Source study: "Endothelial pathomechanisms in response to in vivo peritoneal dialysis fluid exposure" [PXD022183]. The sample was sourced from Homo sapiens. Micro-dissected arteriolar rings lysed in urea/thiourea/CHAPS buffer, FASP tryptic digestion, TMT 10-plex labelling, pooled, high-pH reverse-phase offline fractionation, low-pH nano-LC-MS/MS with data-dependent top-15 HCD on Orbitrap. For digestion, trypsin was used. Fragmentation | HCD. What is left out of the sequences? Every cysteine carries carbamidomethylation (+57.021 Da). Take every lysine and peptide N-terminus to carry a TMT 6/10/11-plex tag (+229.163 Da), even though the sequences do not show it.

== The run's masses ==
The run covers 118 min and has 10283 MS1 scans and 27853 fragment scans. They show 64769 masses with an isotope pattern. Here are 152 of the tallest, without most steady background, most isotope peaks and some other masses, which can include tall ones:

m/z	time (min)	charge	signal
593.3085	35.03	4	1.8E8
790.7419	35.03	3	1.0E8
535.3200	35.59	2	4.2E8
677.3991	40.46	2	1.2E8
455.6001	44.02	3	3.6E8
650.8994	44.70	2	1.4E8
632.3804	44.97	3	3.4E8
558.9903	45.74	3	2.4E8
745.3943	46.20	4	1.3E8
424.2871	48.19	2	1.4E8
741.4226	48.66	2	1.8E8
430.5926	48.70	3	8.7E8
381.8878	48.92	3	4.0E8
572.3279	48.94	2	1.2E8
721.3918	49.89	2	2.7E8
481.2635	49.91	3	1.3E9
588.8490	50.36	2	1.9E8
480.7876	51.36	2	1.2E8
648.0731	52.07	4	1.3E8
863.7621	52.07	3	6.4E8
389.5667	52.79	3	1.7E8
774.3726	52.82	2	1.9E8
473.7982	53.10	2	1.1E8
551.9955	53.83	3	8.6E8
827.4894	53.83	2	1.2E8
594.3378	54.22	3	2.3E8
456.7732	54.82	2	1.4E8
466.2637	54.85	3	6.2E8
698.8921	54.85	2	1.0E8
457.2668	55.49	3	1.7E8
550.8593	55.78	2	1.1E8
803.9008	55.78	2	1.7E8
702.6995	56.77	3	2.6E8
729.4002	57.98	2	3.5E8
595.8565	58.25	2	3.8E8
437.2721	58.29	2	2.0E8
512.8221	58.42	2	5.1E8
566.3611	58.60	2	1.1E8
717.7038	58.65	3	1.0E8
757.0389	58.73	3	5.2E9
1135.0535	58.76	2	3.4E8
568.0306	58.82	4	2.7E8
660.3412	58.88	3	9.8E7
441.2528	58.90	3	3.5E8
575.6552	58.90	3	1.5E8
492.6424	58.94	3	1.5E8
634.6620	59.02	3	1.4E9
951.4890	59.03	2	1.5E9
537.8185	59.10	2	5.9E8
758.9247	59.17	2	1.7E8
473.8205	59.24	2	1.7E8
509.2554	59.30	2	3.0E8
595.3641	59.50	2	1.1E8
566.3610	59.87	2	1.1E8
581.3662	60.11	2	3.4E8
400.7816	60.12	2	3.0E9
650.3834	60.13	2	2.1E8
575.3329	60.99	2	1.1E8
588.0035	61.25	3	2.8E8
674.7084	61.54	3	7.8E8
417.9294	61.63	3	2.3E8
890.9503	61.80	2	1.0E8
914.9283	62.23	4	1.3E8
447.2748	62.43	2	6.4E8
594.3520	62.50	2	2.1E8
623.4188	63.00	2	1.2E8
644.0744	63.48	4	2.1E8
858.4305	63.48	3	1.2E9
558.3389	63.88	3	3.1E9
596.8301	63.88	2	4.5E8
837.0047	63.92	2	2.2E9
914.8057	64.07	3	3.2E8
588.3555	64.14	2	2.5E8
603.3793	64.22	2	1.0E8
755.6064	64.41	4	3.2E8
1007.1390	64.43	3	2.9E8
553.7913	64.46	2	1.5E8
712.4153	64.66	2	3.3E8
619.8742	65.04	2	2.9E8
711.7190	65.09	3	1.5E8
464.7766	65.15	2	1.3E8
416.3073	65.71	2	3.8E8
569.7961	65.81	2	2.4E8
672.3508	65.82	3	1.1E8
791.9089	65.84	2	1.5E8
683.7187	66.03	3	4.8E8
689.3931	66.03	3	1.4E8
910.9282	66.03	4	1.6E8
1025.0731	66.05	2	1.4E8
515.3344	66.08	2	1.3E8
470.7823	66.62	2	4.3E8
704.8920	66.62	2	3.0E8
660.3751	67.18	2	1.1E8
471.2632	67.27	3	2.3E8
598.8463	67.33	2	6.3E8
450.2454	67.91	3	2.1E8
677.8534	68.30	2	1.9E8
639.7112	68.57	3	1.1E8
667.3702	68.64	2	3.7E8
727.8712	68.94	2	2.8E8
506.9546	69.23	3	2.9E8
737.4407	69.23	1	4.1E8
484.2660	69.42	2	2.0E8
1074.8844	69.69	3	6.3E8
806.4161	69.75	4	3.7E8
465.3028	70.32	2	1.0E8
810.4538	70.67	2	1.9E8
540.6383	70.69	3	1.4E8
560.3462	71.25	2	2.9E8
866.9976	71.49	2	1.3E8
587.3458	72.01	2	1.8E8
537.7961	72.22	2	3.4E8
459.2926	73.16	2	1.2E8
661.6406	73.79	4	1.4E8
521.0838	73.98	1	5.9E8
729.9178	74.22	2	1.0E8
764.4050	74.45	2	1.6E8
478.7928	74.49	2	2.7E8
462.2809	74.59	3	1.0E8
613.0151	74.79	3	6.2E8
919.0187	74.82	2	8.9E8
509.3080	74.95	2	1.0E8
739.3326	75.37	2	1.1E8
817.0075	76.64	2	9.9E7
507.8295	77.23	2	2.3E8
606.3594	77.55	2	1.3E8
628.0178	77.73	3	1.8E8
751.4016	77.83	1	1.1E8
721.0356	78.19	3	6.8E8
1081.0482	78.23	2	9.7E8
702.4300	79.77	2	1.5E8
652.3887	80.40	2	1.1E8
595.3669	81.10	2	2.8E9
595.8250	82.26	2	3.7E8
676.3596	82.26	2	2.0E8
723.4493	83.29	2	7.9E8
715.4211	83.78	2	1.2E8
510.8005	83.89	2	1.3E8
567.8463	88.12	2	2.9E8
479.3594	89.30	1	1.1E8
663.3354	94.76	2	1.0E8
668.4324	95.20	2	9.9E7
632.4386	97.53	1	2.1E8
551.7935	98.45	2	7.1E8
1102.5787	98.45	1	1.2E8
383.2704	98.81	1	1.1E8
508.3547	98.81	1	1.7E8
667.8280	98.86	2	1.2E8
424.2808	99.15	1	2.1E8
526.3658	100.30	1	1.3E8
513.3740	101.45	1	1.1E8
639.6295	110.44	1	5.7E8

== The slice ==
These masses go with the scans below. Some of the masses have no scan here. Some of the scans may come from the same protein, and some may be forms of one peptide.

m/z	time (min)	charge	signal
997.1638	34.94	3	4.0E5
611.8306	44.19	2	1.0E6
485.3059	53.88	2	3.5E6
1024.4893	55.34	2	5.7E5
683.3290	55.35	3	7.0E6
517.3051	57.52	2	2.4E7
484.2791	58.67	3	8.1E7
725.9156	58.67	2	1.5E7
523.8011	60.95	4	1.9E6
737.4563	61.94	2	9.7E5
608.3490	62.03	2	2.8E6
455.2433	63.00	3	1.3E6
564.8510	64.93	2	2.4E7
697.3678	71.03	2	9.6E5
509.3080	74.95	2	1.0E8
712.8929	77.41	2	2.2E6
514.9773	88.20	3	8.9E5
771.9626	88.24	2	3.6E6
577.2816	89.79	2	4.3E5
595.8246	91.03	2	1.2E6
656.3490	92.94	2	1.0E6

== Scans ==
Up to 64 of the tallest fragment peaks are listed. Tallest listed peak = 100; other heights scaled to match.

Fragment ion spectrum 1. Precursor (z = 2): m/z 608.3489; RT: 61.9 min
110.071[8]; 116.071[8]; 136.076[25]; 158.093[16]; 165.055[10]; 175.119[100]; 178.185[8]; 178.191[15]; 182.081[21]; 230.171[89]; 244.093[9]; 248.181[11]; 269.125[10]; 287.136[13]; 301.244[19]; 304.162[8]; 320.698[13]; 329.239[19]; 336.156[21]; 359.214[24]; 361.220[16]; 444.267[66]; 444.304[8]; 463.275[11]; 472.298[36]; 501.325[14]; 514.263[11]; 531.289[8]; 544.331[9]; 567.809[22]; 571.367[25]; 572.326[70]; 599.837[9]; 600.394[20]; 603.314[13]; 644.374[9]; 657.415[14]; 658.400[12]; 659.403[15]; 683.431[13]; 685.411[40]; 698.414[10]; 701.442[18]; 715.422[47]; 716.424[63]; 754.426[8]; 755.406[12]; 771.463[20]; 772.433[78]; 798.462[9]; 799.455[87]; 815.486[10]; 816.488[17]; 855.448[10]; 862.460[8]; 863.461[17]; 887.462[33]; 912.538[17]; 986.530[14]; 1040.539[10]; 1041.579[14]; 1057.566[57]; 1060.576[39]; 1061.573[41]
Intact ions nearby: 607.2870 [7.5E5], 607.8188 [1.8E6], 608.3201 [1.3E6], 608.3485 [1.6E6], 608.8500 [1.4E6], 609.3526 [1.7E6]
Possible identities: {"VDQLNLER": 0.99}
Peak assignments:
m/z 175.12: y1
m/z 230.17: intact tag
m/z 799.46: b5
m/z 772.43: y6
m/z 572.33: b3
m/z 444.27: b2
m/z 685.41: b4
m/z 887.46: y7
m/z 771.46: a5
m/z 301.24: a1
m/z 329.24: b1
m/z 912.54: b6
m/z 158.09: y1-NH3
m/z 657.42: a4
m/z 1041.58: b7
m/z 287.14: y2-NH3
m/z 755.41: y6-NH3
m/z 514.26: y4-NH3
m/z 244.09: int DQ
m/z 644.37: y5
m/z 599.84: prec-NH3(2+)
m/z 544.33: a3
m/z 754.43: y6-H2O
m/z 304.16: y2
m/z 531.29: y4

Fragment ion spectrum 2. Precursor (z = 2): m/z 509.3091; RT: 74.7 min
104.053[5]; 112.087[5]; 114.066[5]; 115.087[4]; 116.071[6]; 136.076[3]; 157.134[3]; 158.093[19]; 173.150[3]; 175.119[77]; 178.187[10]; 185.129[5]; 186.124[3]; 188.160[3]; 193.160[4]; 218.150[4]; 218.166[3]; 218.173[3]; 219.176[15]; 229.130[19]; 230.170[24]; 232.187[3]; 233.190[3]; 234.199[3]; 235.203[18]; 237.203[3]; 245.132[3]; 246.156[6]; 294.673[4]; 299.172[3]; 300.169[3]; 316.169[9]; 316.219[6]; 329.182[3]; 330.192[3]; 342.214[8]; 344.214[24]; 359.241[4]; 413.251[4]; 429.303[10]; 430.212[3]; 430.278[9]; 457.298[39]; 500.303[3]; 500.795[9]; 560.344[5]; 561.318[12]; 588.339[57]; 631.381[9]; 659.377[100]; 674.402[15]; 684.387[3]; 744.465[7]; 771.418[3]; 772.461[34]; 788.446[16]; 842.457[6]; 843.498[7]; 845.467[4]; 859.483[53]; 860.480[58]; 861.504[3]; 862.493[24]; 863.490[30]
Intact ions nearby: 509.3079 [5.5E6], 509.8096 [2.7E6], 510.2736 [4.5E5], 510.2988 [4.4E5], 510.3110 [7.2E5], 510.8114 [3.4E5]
Possible identities: {"NLMALAR": 0.99}
Peak assignments:
m/z 659.38: b4
m/z 175.12: y1
m/z 588.34: b3
m/z 457.30: b2
m/z 772.46: b5
m/z 230.17: intact tag
m/z 344.21: b1
m/z 158.09: y1-NH3
m/z 229.13: y2-NH3
m/z 674.40: y6
m/z 561.32: y5
m/z 429.30: a2
m/z 631.38: a4
m/z 500.80: prec-NH3(2+)
m/z 316.17: int LMA
m/z 430.28: y4
m/z 342.21: y3-NH3
m/z 843.50: b6
m/z 744.47: a5
m/z 246.16: y2
m/z 316.22: a1
m/z 185.13: int AL
m/z 104.05: imm. M
m/z 112.09: imm. R-NH3
m/z 560.34: a3
m/z 413.25: y4-NH3
m/z 359.24: y3
m/z 157.13: int AL-CO
m/z 245.13: int LM
m/z 500.30: prec-H2O(2+)

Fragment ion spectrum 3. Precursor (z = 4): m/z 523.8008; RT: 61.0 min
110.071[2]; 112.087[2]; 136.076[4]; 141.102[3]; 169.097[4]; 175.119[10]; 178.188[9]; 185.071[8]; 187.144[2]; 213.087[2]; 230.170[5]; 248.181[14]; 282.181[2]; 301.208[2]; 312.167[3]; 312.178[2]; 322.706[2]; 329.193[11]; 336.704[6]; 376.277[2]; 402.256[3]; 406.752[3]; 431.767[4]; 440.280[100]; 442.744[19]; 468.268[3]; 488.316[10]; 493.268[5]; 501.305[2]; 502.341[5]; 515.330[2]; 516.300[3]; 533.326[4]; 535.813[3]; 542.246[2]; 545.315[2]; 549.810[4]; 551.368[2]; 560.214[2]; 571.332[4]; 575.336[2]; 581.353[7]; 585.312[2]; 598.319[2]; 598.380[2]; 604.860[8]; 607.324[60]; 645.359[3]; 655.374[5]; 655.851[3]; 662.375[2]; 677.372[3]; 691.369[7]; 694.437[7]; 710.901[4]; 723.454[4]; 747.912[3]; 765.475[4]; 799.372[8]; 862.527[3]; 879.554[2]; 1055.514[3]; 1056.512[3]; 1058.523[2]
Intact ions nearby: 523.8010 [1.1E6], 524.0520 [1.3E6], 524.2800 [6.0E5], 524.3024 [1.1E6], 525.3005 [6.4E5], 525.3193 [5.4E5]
Possible identities: {"ATNRPDTLDPALLRPGR": 0.99}
Peak assignments:
m/z 440.28: y8(2+)
m/z 607.32: b9(2+)
m/z 442.74: b6(2+)
m/z 329.19: y3
m/z 175.12: y1
m/z 604.86: y11(2+)
m/z 691.37: b11(2+)
m/z 694.44: y6-NH3
m/z 581.35: y5-NH3
m/z 336.70: b4(2+)
m/z 230.17: intact tag
m/z 655.37: b4-NH3
m/z 493.27: b7(2+)
m/z 169.10: int PA
m/z 710.90: y13(2+)
m/z 431.77: y8-NH3(2+)
m/z 549.81: b8(2+)
m/z 765.48: y7-NH3
m/z 402.26: b2
m/z 141.10: int PA-CO
m/z 862.53: y8-NH3
m/z 516.30: b3
m/z 468.27: y4-NH3
m/z 655.85: b10(2+)
m/z 747.91: b12(2+)
m/z 312.17: y3-NH3
m/z 551.37: int PALLR
m/z 879.55: y8
m/z 112.09: imm. R-NH3
m/z 282.18: int PAL
m/z 301.21: b1
m/z 213.09: int PD
m/z 542.25: int PDTLD
m/z 662.38: y12(2+)
m/z 598.38: y5
m/z 598.32: b9-H2O(2+)

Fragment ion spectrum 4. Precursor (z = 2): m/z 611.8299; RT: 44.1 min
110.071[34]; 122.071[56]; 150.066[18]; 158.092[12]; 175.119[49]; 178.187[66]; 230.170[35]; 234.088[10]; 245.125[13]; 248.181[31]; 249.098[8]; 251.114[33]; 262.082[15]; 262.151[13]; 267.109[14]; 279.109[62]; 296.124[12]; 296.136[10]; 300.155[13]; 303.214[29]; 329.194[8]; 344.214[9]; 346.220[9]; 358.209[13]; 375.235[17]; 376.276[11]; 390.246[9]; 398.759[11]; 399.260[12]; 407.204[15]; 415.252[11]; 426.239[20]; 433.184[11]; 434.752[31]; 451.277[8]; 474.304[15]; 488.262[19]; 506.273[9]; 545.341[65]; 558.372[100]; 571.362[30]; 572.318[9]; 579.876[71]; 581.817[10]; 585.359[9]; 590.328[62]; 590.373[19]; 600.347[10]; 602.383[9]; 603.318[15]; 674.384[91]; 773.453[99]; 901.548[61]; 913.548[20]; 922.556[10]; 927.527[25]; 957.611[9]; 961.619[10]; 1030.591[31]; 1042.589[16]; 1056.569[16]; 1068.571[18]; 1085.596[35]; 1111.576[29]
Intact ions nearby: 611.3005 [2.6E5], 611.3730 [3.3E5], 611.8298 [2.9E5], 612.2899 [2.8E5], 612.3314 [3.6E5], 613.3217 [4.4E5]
Possible identities: not identified

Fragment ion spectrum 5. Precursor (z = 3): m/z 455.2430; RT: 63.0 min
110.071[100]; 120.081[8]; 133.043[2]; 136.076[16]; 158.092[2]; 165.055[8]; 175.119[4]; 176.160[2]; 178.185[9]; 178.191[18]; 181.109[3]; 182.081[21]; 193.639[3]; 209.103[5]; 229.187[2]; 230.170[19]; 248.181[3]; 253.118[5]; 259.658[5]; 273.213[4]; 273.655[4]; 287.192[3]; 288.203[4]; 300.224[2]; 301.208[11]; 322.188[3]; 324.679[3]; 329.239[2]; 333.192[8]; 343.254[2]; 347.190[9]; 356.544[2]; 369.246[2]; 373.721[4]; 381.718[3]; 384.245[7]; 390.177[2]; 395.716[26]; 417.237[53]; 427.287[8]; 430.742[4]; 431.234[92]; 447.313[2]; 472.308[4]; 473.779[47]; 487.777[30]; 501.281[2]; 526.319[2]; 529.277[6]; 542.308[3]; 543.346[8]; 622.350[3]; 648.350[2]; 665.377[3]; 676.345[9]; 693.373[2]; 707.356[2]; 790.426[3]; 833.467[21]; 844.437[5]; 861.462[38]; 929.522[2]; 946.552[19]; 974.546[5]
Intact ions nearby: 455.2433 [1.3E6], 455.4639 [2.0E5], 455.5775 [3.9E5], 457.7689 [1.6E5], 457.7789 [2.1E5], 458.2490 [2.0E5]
Possible identities: {"RCFPAIHAY": 0.99}
Peak assignments:
m/z 110.07: imm. H
m/z 431.23: b5(2+)
m/z 861.46: b5
m/z 487.78: b6(2+)
m/z 395.72: b4(2+)
m/z 182.08: y1
m/z 833.47: a5
m/z 946.55: a6
m/z 230.17: intact tag
m/z 136.08: imm. Y
m/z 347.19: b3(2+)
m/z 676.35: b3-NH3
m/z 120.08: imm. F
m/z 529.28: b2-NH3
m/z 974.55: b6
m/z 844.44: b5-NH3
m/z 209.10: int HA
m/z 253.12: y2
m/z 273.66: b2(2+)
m/z 322.19: int AIH
m/z 665.38: a3
m/z 193.64: b1(2+)
m/z 790.43: b4
m/z 181.11: int HA-CO
m/z 693.37: b3
m/z 390.18: y3
m/z 133.04: imm. C(cam)

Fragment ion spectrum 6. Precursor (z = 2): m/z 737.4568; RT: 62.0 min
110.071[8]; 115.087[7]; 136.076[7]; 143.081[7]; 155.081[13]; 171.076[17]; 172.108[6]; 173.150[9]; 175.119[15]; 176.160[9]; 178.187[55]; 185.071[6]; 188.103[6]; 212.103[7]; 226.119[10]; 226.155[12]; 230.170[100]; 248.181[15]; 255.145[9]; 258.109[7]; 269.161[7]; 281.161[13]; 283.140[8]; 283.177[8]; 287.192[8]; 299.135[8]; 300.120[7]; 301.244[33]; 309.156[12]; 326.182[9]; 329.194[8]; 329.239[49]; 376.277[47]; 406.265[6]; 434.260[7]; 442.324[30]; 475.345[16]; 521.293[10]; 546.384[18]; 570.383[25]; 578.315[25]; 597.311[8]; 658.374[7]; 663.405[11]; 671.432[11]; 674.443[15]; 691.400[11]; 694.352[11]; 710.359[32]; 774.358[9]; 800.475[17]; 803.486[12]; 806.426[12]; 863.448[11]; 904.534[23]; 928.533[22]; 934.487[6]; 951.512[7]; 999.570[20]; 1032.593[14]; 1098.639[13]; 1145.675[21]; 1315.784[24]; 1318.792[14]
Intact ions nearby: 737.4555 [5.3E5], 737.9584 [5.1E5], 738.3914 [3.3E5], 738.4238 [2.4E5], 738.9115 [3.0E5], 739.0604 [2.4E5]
Possible identities: {"VLQTEQAVK": 0.99}
Peak assignments:
m/z 230.17: intact tag
m/z 329.24: b1
m/z 376.28: y1
m/z 301.24: a1
m/z 442.32: b2
m/z 570.38: b3
m/z 904.53: y6
m/z 928.53: b6
m/z 1145.68: y8
m/z 999.57: b7
m/z 546.38: y3
m/z 800.48: b5
m/z 475.35: y2
m/z 674.44: y4
m/z 1032.59: y7
m/z 1098.64: b8
m/z 803.49: y5
m/z 671.43: b4

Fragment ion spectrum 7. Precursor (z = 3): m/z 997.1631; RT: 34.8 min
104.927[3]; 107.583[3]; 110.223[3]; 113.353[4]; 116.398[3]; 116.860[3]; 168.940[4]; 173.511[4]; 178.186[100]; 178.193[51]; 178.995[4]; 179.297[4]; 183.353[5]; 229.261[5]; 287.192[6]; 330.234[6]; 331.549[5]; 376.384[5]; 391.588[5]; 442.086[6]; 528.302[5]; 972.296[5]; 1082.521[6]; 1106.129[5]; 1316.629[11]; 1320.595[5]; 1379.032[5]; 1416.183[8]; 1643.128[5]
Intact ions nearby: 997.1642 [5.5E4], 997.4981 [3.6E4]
Possible identities: unidentified

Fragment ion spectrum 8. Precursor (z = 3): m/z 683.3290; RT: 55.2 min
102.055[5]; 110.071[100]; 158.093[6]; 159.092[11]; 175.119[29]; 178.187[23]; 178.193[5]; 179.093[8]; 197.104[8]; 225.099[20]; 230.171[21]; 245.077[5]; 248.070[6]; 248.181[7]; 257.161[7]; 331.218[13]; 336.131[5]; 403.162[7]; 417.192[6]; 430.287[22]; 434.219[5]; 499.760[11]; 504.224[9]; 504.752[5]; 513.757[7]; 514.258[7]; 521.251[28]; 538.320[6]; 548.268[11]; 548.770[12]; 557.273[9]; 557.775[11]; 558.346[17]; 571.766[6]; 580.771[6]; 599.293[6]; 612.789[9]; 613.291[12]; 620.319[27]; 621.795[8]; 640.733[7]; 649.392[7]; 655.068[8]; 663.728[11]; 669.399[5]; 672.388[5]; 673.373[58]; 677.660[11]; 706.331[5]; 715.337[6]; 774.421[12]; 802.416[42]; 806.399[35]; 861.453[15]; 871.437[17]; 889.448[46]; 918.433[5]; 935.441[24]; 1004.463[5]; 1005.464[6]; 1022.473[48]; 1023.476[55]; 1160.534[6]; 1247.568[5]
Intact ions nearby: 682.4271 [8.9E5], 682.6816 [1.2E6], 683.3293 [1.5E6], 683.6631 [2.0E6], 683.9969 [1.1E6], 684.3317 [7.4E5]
Possible identities: {"TVQDESHSEWVSCVR": 0.99}
Peak assignments:
m/z 110.07: imm. H
m/z 673.37: b4
m/z 1023.48: y8 isotope
m/z 1022.47: y8
m/z 889.45: b6
m/z 802.42: b5
m/z 806.40: y6
m/z 175.12: y1
m/z 521.25: y4
m/z 620.32: y5
m/z 935.44: y7
m/z 430.29: b2
m/z 230.17: intact tag
m/z 225.10: int SH
m/z 558.35: b3
m/z 871.44: b6-H2O
m/z 861.45: a6
m/z 331.22: b1
m/z 774.42: a5
m/z 548.77: b8-H2O(2+) isotope
m/z 613.29: b9-H2O(2+) isotope
m/z 677.66: prec-NH3(3+)
m/z 557.78: b8(2+) isotope
m/z 548.27: b8-H2O(2+)
m/z 159.09: imm. W
m/z 612.79: b9-H2O(2+)
m/z 557.27: b8(2+)
m/z 504.22: y4-NH3
m/z 197.10: int SH-CO
m/z 621.80: b9(2+)
m/z 403.16: int SEW
m/z 257.16: y2-NH3
m/z 514.26: b7(2+) isotope
m/z 513.76: b7(2+)
m/z 417.19: y3-NH3
m/z 1005.46: y8-H2O isotope
m/z 248.07: int SC
m/z 158.09: y1-NH3
m/z 1004.46: y8-H2O
m/z 434.22: y3
m/z 102.06: imm. E
m/z 245.08: int DE
m/z 504.75: b7-H2O(2+)

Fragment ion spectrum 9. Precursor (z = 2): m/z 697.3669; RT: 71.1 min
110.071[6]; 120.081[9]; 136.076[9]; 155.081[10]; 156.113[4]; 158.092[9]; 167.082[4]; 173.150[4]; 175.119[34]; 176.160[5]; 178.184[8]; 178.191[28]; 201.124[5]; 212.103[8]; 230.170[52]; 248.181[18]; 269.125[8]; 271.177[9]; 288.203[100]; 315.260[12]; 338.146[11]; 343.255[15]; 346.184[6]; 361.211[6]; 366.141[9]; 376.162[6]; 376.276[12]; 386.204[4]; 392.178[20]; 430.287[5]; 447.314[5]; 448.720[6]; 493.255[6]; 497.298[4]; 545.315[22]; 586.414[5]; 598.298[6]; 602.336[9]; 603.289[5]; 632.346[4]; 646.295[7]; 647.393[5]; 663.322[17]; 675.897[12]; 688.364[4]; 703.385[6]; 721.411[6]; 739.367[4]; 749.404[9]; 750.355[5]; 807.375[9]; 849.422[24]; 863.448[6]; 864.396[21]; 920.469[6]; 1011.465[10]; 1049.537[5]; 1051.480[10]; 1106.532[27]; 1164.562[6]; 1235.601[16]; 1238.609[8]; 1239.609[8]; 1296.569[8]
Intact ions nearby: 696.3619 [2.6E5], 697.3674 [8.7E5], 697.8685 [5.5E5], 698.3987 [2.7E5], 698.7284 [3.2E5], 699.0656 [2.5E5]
Possible identities: {"LSDGFNGADLR": 0.99}
Peak assignments:
m/z 288.20: y2
m/z 230.17: intact tag
m/z 175.12: y1
m/z 1106.53: b9
m/z 849.42: y8
m/z 545.32: b3
m/z 343.26: b1
m/z 315.26: a1
m/z 1051.48: y10
m/z 602.34: b4
m/z 749.40: b5
m/z 271.18: y2-NH3
m/z 158.09: y1-NH3
m/z 120.08: imm. F
m/z 863.45: b6
m/z 376.16: int GFNG
m/z 721.41: a5
m/z 920.47: b7
m/z 430.29: b2
m/z 688.36: prec-H2O(2+)
m/z 386.20: y3-NH3

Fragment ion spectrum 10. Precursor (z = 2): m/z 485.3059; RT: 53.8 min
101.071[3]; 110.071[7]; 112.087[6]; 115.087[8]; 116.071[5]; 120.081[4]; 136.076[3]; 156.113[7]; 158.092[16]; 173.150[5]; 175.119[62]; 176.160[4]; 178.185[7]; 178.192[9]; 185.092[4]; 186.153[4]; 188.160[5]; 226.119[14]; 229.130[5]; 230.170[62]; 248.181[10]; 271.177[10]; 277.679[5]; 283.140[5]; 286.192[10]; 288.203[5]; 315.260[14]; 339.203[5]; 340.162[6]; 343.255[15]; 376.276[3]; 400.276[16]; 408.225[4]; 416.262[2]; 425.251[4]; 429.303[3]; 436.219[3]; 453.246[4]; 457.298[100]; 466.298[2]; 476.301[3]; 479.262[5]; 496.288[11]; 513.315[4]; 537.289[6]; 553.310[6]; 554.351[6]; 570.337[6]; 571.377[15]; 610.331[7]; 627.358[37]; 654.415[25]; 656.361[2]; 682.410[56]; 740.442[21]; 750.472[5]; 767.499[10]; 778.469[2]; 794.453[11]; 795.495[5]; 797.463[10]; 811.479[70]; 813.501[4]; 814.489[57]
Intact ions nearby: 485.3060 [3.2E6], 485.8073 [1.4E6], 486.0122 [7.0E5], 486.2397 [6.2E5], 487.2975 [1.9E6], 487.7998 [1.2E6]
Possible identities: {"LGGPQLR": 0.99}
Peak assignments:
m/z 457.30: b3
m/z 175.12: y1
m/z 230.17: intact tag
m/z 682.41: b5
m/z 627.36: y6
m/z 654.42: a5
m/z 158.09: y1-NH3
m/z 400.28: b2
m/z 343.26: b1
m/z 315.26: a1
m/z 226.12: int PQ
m/z 496.29: y4-NH3
m/z 767.50: a6
m/z 271.18: y2-NH3
m/z 610.33: y6-NH3
m/z 112.09: imm. R-NH3
m/z 340.16: int GGPQ
m/z 553.31: y5-NH3
m/z 570.34: y5
m/z 554.35: b4
m/z 795.50: b6
m/z 288.20: y2
m/z 339.20: int PQL
m/z 283.14: int GPQ
m/z 513.32: y4
m/z 429.30: a3
m/z 101.07: imm. Q
m/z 476.30: prec-H2O(2+)
m/z 778.47: b6-NH3
m/z 416.26: y3

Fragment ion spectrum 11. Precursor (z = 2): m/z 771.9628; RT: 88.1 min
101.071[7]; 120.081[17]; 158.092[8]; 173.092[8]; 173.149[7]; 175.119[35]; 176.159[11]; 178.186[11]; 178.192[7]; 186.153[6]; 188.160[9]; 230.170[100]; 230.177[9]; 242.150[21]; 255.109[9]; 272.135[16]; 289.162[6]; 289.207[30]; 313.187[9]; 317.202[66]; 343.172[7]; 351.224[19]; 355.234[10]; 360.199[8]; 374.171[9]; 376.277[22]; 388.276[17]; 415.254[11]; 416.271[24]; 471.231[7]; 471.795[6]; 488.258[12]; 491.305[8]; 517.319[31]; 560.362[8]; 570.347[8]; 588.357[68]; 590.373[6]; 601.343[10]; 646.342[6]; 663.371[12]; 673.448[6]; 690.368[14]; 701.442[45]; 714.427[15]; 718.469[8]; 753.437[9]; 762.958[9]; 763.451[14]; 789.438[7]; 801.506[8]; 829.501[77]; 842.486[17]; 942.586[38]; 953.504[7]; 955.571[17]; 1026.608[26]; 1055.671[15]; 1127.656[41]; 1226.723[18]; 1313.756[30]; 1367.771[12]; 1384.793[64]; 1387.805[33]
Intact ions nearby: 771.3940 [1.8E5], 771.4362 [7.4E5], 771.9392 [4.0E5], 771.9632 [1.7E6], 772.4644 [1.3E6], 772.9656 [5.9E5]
Possible identities: {"SVTALQLLQANR": 0.99}
Peak assignments:
m/z 230.17: intact tag
m/z 829.50: b6
m/z 588.36: b4
m/z 317.20: b1
m/z 701.44: b5
m/z 1127.66: y10
m/z 942.59: b7
m/z 175.12: y1
m/z 517.32: b3
m/z 289.21: a1
m/z 1026.61: y9
m/z 416.27: b2
m/z 242.15: int LQ
m/z 1226.72: y11
m/z 842.49: y7
m/z 388.28: a2
m/z 955.57: y8
m/z 272.14: y2-NH3
m/z 1055.67: b8
m/z 714.43: y6
m/z 763.45: prec-NH3(2+)
m/z 488.26: y4
m/z 355.23: int LQL
m/z 601.34: y5
m/z 313.19: int ALQ
m/z 762.96: prec-H2O(2+)
m/z 570.35: b4-H2O
m/z 158.09: y1-NH3
m/z 360.20: y3
m/z 560.36: a4
m/z 801.51: a6
m/z 173.09: int TA
m/z 471.23: y4-NH3
m/z 101.07: imm. Q
m/z 343.17: y3-NH3
m/z 673.45: a5
m/z 289.16: y2

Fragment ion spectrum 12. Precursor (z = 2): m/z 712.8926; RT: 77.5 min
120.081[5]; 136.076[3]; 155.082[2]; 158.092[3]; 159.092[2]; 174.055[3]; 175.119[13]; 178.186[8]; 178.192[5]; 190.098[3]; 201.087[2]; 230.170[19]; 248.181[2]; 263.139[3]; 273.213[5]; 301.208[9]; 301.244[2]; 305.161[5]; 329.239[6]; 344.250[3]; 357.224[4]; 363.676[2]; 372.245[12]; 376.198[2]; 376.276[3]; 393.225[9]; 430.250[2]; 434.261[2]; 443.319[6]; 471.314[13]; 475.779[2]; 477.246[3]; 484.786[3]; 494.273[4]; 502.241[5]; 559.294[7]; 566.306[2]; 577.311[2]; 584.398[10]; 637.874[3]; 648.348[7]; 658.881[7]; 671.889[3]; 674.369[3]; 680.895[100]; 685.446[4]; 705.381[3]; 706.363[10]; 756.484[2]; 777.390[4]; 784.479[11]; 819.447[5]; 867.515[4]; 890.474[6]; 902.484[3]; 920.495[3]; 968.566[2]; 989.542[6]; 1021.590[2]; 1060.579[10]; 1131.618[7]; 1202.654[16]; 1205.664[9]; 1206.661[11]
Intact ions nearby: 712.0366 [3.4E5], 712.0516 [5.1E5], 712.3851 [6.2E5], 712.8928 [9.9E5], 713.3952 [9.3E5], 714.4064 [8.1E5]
Possible identities: {"AAVLEAM[+15.9949]TAFR": 0.99}
Peak assignments:
m/z 680.90: prec-CH4SO(2+)
m/z 230.17: intact tag
m/z 175.12: y1
m/z 471.31: b3
m/z 372.25: b2
m/z 784.48: b6
m/z 1060.58: y10-CH4SO
m/z 584.40: b4
m/z 301.21: b1
m/z 393.23: y3
m/z 648.35: y6-CH4SO
m/z 890.47: y8-CH4SO
m/z 443.32: a3
m/z 989.54: y9-CH4SO
m/z 273.21: a1
m/z 305.16: y2-NH3
m/z 120.08: imm. F
m/z 867.52: b7-CH4SO
m/z 494.27: y4
m/z 777.39: y7-CH4SO
m/z 344.25: a2
m/z 158.09: y1-NH3
m/z 477.25: y4-NH3
m/z 968.57: b8-CH4SO
m/z 756.48: a6
m/z 376.20: y3-NH3
m/z 577.31: y5-CH4SO

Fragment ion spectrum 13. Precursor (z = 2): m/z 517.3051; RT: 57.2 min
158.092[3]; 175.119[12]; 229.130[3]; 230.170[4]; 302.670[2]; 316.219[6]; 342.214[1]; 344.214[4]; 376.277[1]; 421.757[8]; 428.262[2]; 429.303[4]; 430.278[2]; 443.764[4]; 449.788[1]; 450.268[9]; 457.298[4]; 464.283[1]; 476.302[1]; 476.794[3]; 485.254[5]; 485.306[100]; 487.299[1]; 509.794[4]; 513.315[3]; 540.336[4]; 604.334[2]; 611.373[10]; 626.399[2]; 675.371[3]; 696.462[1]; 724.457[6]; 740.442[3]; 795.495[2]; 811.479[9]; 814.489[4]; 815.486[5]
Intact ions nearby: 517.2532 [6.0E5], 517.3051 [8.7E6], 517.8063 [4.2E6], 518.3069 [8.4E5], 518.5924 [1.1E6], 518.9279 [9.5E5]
Relative to scan 2, the neutral mass is about 15.99 Da heavier. Shared peaks include scan 2's b1, b2, y1 and y4. Shifted by that mass: scan 2's b3 to 604.33, b4 to 675.37.
Possible identities: {"NLM[+15.9949]ALAR": 0.99}
Peak assignments:
m/z 485.31: prec-CH4SO(2+)
m/z 175.12: y1
m/z 611.37: b4-CH4SO
m/z 316.22: a1
m/z 724.46: b5-CH4SO
m/z 429.30: a2
m/z 230.17: intact tag
m/z 344.21: b1
m/z 540.34: b3-CH4SO
m/z 457.30: b2
m/z 229.13: y2-NH3
m/z 158.09: y1-NH3
m/z 675.37: b4
m/z 513.32: y5-CH4SO
m/z 795.50: b6-CH4SO
m/z 626.40: y6-CH4SO
m/z 430.28: y4
m/z 604.33: b3
m/z 342.21: y3-NH3

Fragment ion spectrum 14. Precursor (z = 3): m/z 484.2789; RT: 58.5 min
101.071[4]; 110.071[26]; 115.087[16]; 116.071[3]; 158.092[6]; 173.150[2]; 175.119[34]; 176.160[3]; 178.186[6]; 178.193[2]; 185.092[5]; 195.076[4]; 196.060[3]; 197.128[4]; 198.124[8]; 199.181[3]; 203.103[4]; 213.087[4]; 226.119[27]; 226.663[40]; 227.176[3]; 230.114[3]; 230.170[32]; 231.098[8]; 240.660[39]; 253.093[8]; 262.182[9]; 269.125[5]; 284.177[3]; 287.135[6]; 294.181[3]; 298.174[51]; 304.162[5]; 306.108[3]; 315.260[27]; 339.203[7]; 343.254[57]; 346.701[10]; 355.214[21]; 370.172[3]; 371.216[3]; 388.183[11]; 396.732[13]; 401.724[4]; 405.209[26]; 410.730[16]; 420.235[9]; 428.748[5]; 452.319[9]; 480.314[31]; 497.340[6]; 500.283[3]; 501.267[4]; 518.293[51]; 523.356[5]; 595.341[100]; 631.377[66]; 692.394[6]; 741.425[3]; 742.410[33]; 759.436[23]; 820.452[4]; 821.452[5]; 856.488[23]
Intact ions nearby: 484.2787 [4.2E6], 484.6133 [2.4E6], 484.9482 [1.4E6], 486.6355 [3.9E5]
Possible identities: {"IHDPQLLTER": 0.99}
Peak assignments:
m/z 595.34: b3
m/z 631.38: y5
m/z 343.25: b1
m/z 518.29: y4
m/z 298.17: b3(2+)
m/z 240.66: b2(2+)
m/z 175.12: y1
m/z 742.41: y6-NH3
m/z 230.17: intact tag
m/z 480.31: b2
m/z 226.12: int PQ
m/z 315.26: a1
m/z 405.21: y3
m/z 110.07: imm. H
m/z 759.44: y6
m/z 856.49: y7
m/z 410.73: b5(2+)
m/z 388.18: y3-NH3
m/z 346.70: b4(2+)
m/z 452.32: a2
m/z 420.24: y7-NH3(2+)
m/z 231.10: int TE
m/z 198.12: int PQ-CO
m/z 253.09: int HD
m/z 339.20: int PQL
m/z 287.14: y2-NH3
m/z 158.09: y1-NH3
m/z 692.39: b4
m/z 304.16: y2
m/z 185.09: int DP-CO
m/z 428.75: y7(2+)
m/z 820.45: b5
m/z 101.07: imm. Q
m/z 213.09: int DP
m/z 501.27: y4-NH3
m/z 203.10: int TE-CO
m/z 401.72: b5-H2O(2+)
m/z 199.18: int LL-CO
m/z 741.43: y6-H2O
m/z 227.18: int LL
m/z 500.28: y4-H2O
m/z 371.22: y6-H2O(2+)

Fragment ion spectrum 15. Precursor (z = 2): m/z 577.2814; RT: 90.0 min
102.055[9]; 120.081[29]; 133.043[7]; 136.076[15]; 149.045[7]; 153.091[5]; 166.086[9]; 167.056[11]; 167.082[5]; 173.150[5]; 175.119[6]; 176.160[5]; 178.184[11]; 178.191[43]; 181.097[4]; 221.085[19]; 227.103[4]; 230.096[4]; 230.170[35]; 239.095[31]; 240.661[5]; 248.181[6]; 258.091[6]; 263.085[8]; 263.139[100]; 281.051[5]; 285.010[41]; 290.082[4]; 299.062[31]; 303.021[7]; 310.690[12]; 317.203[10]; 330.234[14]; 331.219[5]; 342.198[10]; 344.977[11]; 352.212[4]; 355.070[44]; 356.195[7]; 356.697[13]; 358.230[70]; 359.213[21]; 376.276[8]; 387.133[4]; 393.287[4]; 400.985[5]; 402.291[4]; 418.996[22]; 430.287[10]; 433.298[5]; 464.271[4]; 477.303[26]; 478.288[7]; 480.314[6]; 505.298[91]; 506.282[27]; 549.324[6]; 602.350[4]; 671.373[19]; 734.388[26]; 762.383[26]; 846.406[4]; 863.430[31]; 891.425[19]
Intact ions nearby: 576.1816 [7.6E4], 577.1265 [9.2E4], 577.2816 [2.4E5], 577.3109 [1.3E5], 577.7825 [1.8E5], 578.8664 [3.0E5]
Possible identities: {"QFPCEPF": 0.98}
Peak assignments:
m/z 263.14: y2
m/z 505.30: b2
m/z 358.23: b1
m/z 230.17: intact tag
m/z 863.43: a5
m/z 120.08: imm. F
m/z 734.39: a4
m/z 477.30: a2
m/z 762.38: b4
m/z 891.43: b5
m/z 330.23: a1
m/z 102.06: imm. E
m/z 166.09: y1
m/z 133.04: imm. C(cam)
m/z 387.13: int PCE
m/z 602.35: b3

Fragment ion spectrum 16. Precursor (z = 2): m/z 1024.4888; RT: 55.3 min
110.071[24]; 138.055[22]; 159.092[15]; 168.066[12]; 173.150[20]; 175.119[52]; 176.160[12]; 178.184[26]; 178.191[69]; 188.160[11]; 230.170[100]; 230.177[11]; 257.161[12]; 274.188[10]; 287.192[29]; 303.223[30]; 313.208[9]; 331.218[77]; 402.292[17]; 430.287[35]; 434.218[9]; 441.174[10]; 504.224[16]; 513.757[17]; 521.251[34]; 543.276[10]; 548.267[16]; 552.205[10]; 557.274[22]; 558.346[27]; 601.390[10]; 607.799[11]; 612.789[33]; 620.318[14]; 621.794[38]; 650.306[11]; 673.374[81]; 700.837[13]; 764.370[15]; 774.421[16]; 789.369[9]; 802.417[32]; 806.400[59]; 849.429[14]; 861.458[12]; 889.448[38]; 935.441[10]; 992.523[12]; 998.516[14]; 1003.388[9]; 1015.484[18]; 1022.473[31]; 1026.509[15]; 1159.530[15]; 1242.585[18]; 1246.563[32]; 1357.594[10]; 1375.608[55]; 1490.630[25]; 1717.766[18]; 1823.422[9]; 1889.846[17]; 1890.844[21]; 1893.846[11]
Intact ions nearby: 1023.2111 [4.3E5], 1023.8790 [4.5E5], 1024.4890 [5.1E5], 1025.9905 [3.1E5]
The same neutral mass as scan 8, in a different charge state and at about the same time. The peaks in common include that scan's b9(2+), y1, y3, y4, y5, y6, y7 and y8.
Possible identities: {"TVQDESHSEWVSCVR": 0.99}
Peak assignments:
m/z 230.17: intact tag
m/z 673.37: b4
m/z 331.22: b1
m/z 806.40: y6
m/z 1375.61: y11
m/z 175.12: y1
m/z 621.79: b9(2+)
m/z 889.45: b6
m/z 430.29: b2
m/z 521.25: y4
m/z 612.79: b9-H2O(2+)
m/z 802.42: b5
m/z 1246.56: y10
m/z 1022.47: y8
m/z 303.22: a1
m/z 558.35: b3
m/z 1490.63: y12
m/z 110.07: imm. H
m/z 557.27: b8(2+)
m/z 1242.59: b9
m/z 1015.48: prec-H2O(2+)
m/z 1717.77: y14
m/z 402.29: a2
m/z 513.76: b7(2+)
m/z 504.22: y4-NH3
m/z 774.42: a5
m/z 548.27: b8-H2O(2+)
m/z 1159.53: y9
m/z 159.09: imm. W
m/z 764.37: b11(2+)
m/z 1026.51: b7
m/z 620.32: y5
m/z 998.52: a7
m/z 257.16: y2-NH3
m/z 861.46: a6
m/z 935.44: y7
m/z 441.17: int ESHS
m/z 1357.59: y11-H2O
m/z 274.19: y2
m/z 434.22: y3
m/z 789.37: y6-NH3

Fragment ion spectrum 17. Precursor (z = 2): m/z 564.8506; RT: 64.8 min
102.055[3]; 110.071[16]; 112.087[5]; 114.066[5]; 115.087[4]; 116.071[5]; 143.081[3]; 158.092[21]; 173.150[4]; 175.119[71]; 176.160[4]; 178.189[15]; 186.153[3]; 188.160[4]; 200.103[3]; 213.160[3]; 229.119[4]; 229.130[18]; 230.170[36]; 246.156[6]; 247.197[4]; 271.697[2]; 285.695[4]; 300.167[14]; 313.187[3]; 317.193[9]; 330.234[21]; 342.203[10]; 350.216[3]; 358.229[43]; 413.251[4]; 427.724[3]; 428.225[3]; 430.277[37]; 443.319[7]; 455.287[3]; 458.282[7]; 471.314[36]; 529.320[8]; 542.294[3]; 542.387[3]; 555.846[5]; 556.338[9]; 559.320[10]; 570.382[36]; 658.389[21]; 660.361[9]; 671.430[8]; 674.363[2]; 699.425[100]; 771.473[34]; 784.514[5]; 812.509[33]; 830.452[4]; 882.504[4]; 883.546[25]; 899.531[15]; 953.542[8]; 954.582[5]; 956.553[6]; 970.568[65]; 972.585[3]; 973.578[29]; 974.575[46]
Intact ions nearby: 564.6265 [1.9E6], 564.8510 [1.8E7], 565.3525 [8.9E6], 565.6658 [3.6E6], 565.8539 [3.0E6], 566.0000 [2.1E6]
Possible identities: {"QLVEIAAR": 0.99}
Peak assignments:
m/z 699.43: b4
m/z 175.12: y1
m/z 358.23: b1
m/z 430.28: y4
m/z 570.38: b3
m/z 230.17: intact tag
m/z 471.31: b2
m/z 771.47: y7
m/z 812.51: b5
m/z 883.55: b6
m/z 658.39: y6
m/z 158.09: y1-NH3
m/z 330.23: a1
m/z 229.13: y2-NH3
m/z 300.17: y3-NH3
m/z 559.32: y5
m/z 342.20: int LVE
m/z 556.34: prec-NH3(2+)
m/z 317.19: y3
m/z 671.43: a4
m/z 443.32: a2
m/z 246.16: y2
m/z 112.09: imm. R-NH3
m/z 784.51: a5
m/z 555.85: prec-H2O(2+)
m/z 954.58: b7
m/z 115.09: int AA-CO
m/z 229.12: int VE
m/z 413.25: y4-NH3
m/z 542.29: y5-NH3
m/z 143.08: int AA
m/z 455.29: int LVEI
m/z 542.39: a3
m/z 213.16: int LV
m/z 102.06: imm. E

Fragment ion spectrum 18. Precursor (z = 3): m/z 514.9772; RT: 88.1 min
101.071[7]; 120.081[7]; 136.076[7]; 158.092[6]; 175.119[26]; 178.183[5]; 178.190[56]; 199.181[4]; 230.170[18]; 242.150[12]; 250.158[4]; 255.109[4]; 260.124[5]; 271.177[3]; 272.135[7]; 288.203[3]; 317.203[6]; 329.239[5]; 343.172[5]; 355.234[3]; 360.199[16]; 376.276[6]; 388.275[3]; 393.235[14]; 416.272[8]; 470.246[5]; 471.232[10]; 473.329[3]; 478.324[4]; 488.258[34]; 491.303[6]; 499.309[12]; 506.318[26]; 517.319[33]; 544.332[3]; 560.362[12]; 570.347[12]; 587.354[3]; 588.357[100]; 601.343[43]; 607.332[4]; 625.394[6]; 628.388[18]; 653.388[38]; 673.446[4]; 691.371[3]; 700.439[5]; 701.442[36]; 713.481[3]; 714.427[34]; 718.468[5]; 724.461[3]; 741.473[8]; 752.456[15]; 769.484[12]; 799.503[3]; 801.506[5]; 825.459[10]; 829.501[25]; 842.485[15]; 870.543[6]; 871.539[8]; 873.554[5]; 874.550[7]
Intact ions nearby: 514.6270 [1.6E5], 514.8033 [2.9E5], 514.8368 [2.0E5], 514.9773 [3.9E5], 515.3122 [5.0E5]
Same neutral mass as scan 11, in a different charge state and at about the same time. Shared peaks include scan 11's b5, b6, y1, y3, y4, y5, y6 and y7.
Possible identities: {"SVTALQLLQANR": 0.99}
Peak assignments:
m/z 588.36: b4
m/z 601.34: y5
m/z 701.44: b5
m/z 488.26: y4
m/z 714.43: y6
m/z 517.32: b3
m/z 175.12: y1
m/z 829.50: b6
m/z 230.17: intact tag
m/z 360.20: y3
m/z 842.49: y7
m/z 499.31: b3-H2O
m/z 570.35: b4-H2O
m/z 560.36: a4
m/z 242.15: int LQ
m/z 825.46: y7-NH3
m/z 471.23: y4-NH3
m/z 416.27: b2
m/z 101.07: imm. Q
m/z 272.14: y2-NH3
m/z 317.20: b1
m/z 158.09: y1-NH3
m/z 343.17: y3-NH3
m/z 801.51: a6
m/z 470.25: y4-H2O
m/z 673.45: a5
m/z 388.28: a2
m/z 355.23: int LQL

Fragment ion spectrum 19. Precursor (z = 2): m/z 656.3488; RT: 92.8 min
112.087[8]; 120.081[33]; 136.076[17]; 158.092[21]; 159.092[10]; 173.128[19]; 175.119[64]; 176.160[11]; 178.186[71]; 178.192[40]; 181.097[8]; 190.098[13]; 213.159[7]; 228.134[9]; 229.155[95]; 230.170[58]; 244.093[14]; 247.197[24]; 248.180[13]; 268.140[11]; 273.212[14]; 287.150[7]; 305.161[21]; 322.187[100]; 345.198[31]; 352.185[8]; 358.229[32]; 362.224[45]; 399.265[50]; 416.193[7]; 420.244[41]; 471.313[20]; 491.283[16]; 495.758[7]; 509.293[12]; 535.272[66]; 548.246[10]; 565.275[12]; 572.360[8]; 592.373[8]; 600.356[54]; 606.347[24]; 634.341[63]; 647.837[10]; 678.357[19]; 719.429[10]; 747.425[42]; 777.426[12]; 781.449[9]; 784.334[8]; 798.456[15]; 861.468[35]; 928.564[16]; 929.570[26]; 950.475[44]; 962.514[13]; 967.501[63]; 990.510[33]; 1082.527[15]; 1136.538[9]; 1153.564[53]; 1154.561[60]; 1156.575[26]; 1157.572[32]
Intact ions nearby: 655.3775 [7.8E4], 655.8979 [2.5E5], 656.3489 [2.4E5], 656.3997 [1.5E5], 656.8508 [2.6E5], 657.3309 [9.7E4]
Possible identities: {"DW[+3.9949]VLNEFR": 0.90}
Peak assignments:
m/z 322.19: y2
m/z 535.27: b2
m/z 175.12: y1
m/z 967.50: y7
m/z 634.34: b3
m/z 230.17: intact tag
m/z 950.48: y7-NH3
m/z 747.43: b4
m/z 861.47: b5
m/z 120.08: imm. F
m/z 990.51: b6
m/z 345.20: b1
m/z 606.35: a3
m/z 158.09: y1-NH3
m/z 305.16: y2-NH3
m/z 678.36: y5
m/z 244.09: int NE
m/z 962.51: a6
m/z 565.28: y4
m/z 777.43: y6
m/z 159.09: imm. W
m/z 719.43: a4
m/z 647.84: prec-NH3(2+)
m/z 548.25: y4-NH3
m/z 228.13: int LN
m/z 112.09: imm. R-NH3
m/z 213.16: int VL

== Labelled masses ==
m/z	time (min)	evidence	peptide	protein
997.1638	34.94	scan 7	unlabelled	-
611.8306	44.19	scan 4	unlabelled	-
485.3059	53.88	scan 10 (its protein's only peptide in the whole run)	LGGPQLR	MRPL23 (rests on one peptide)
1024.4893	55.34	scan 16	TVQDESHSEWVSCVR	RACK1
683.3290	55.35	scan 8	TVQDESHSEWVSCVR	RACK1
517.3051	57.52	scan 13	NLM[+15.9949]ALAR	VAT1
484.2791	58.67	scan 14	IHDPQLLTER	DARS1
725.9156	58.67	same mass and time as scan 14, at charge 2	IHDPQLLTER	DARS1
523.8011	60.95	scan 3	ATNRPDTLDPALLRPGR	PSMC6
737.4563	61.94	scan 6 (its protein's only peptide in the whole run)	VLQTEQAVK	AAMDC (rests on one peptide)
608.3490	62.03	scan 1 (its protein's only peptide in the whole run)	VDQLNLER	INPPL1 (rests on one peptide)
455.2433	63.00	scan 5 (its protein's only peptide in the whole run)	RCFPAIHAY	SLC44A2 (rests on one peptide)
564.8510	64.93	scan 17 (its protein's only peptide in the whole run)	QLVEIAAR	CACNA2D1 (rests on one peptide)
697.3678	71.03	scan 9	LSDGFNGADLR	PSMC6
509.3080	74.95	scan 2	NLMALAR	VAT1
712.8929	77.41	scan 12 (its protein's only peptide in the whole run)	AAVLEAM[+15.9949]TAFR	ALAD (rests on one peptide)
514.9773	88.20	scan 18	SVTALQLLQANR	VAT1
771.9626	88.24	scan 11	SVTALQLLQANR	VAT1
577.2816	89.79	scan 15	QFPCEPF	DARS1
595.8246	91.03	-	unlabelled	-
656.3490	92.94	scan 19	DW[+3.9949]VLNEFR	DDX17

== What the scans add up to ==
- Scans 2, 11, 13 and 18: 2 peptides of Synaptic vesicle membrane protein VAT-1 homolog (VAT1, Q99536). These scans cover residues 297-303 and 310-321 of its 393 residues.
- Scans 3 and 9: 2 peptides of 26S proteasome regulatory subunit 10B (PSMC6, P62333). These scans cover residues 278-294 and 334-344 of its 389 residues.
- Scans 14 and 15: 2 peptides of Aspartate--tRNA ligase, cytoplasmic (DARS1, P14868). These scans cover residues 331-337 and 432-441 of its 501 residues.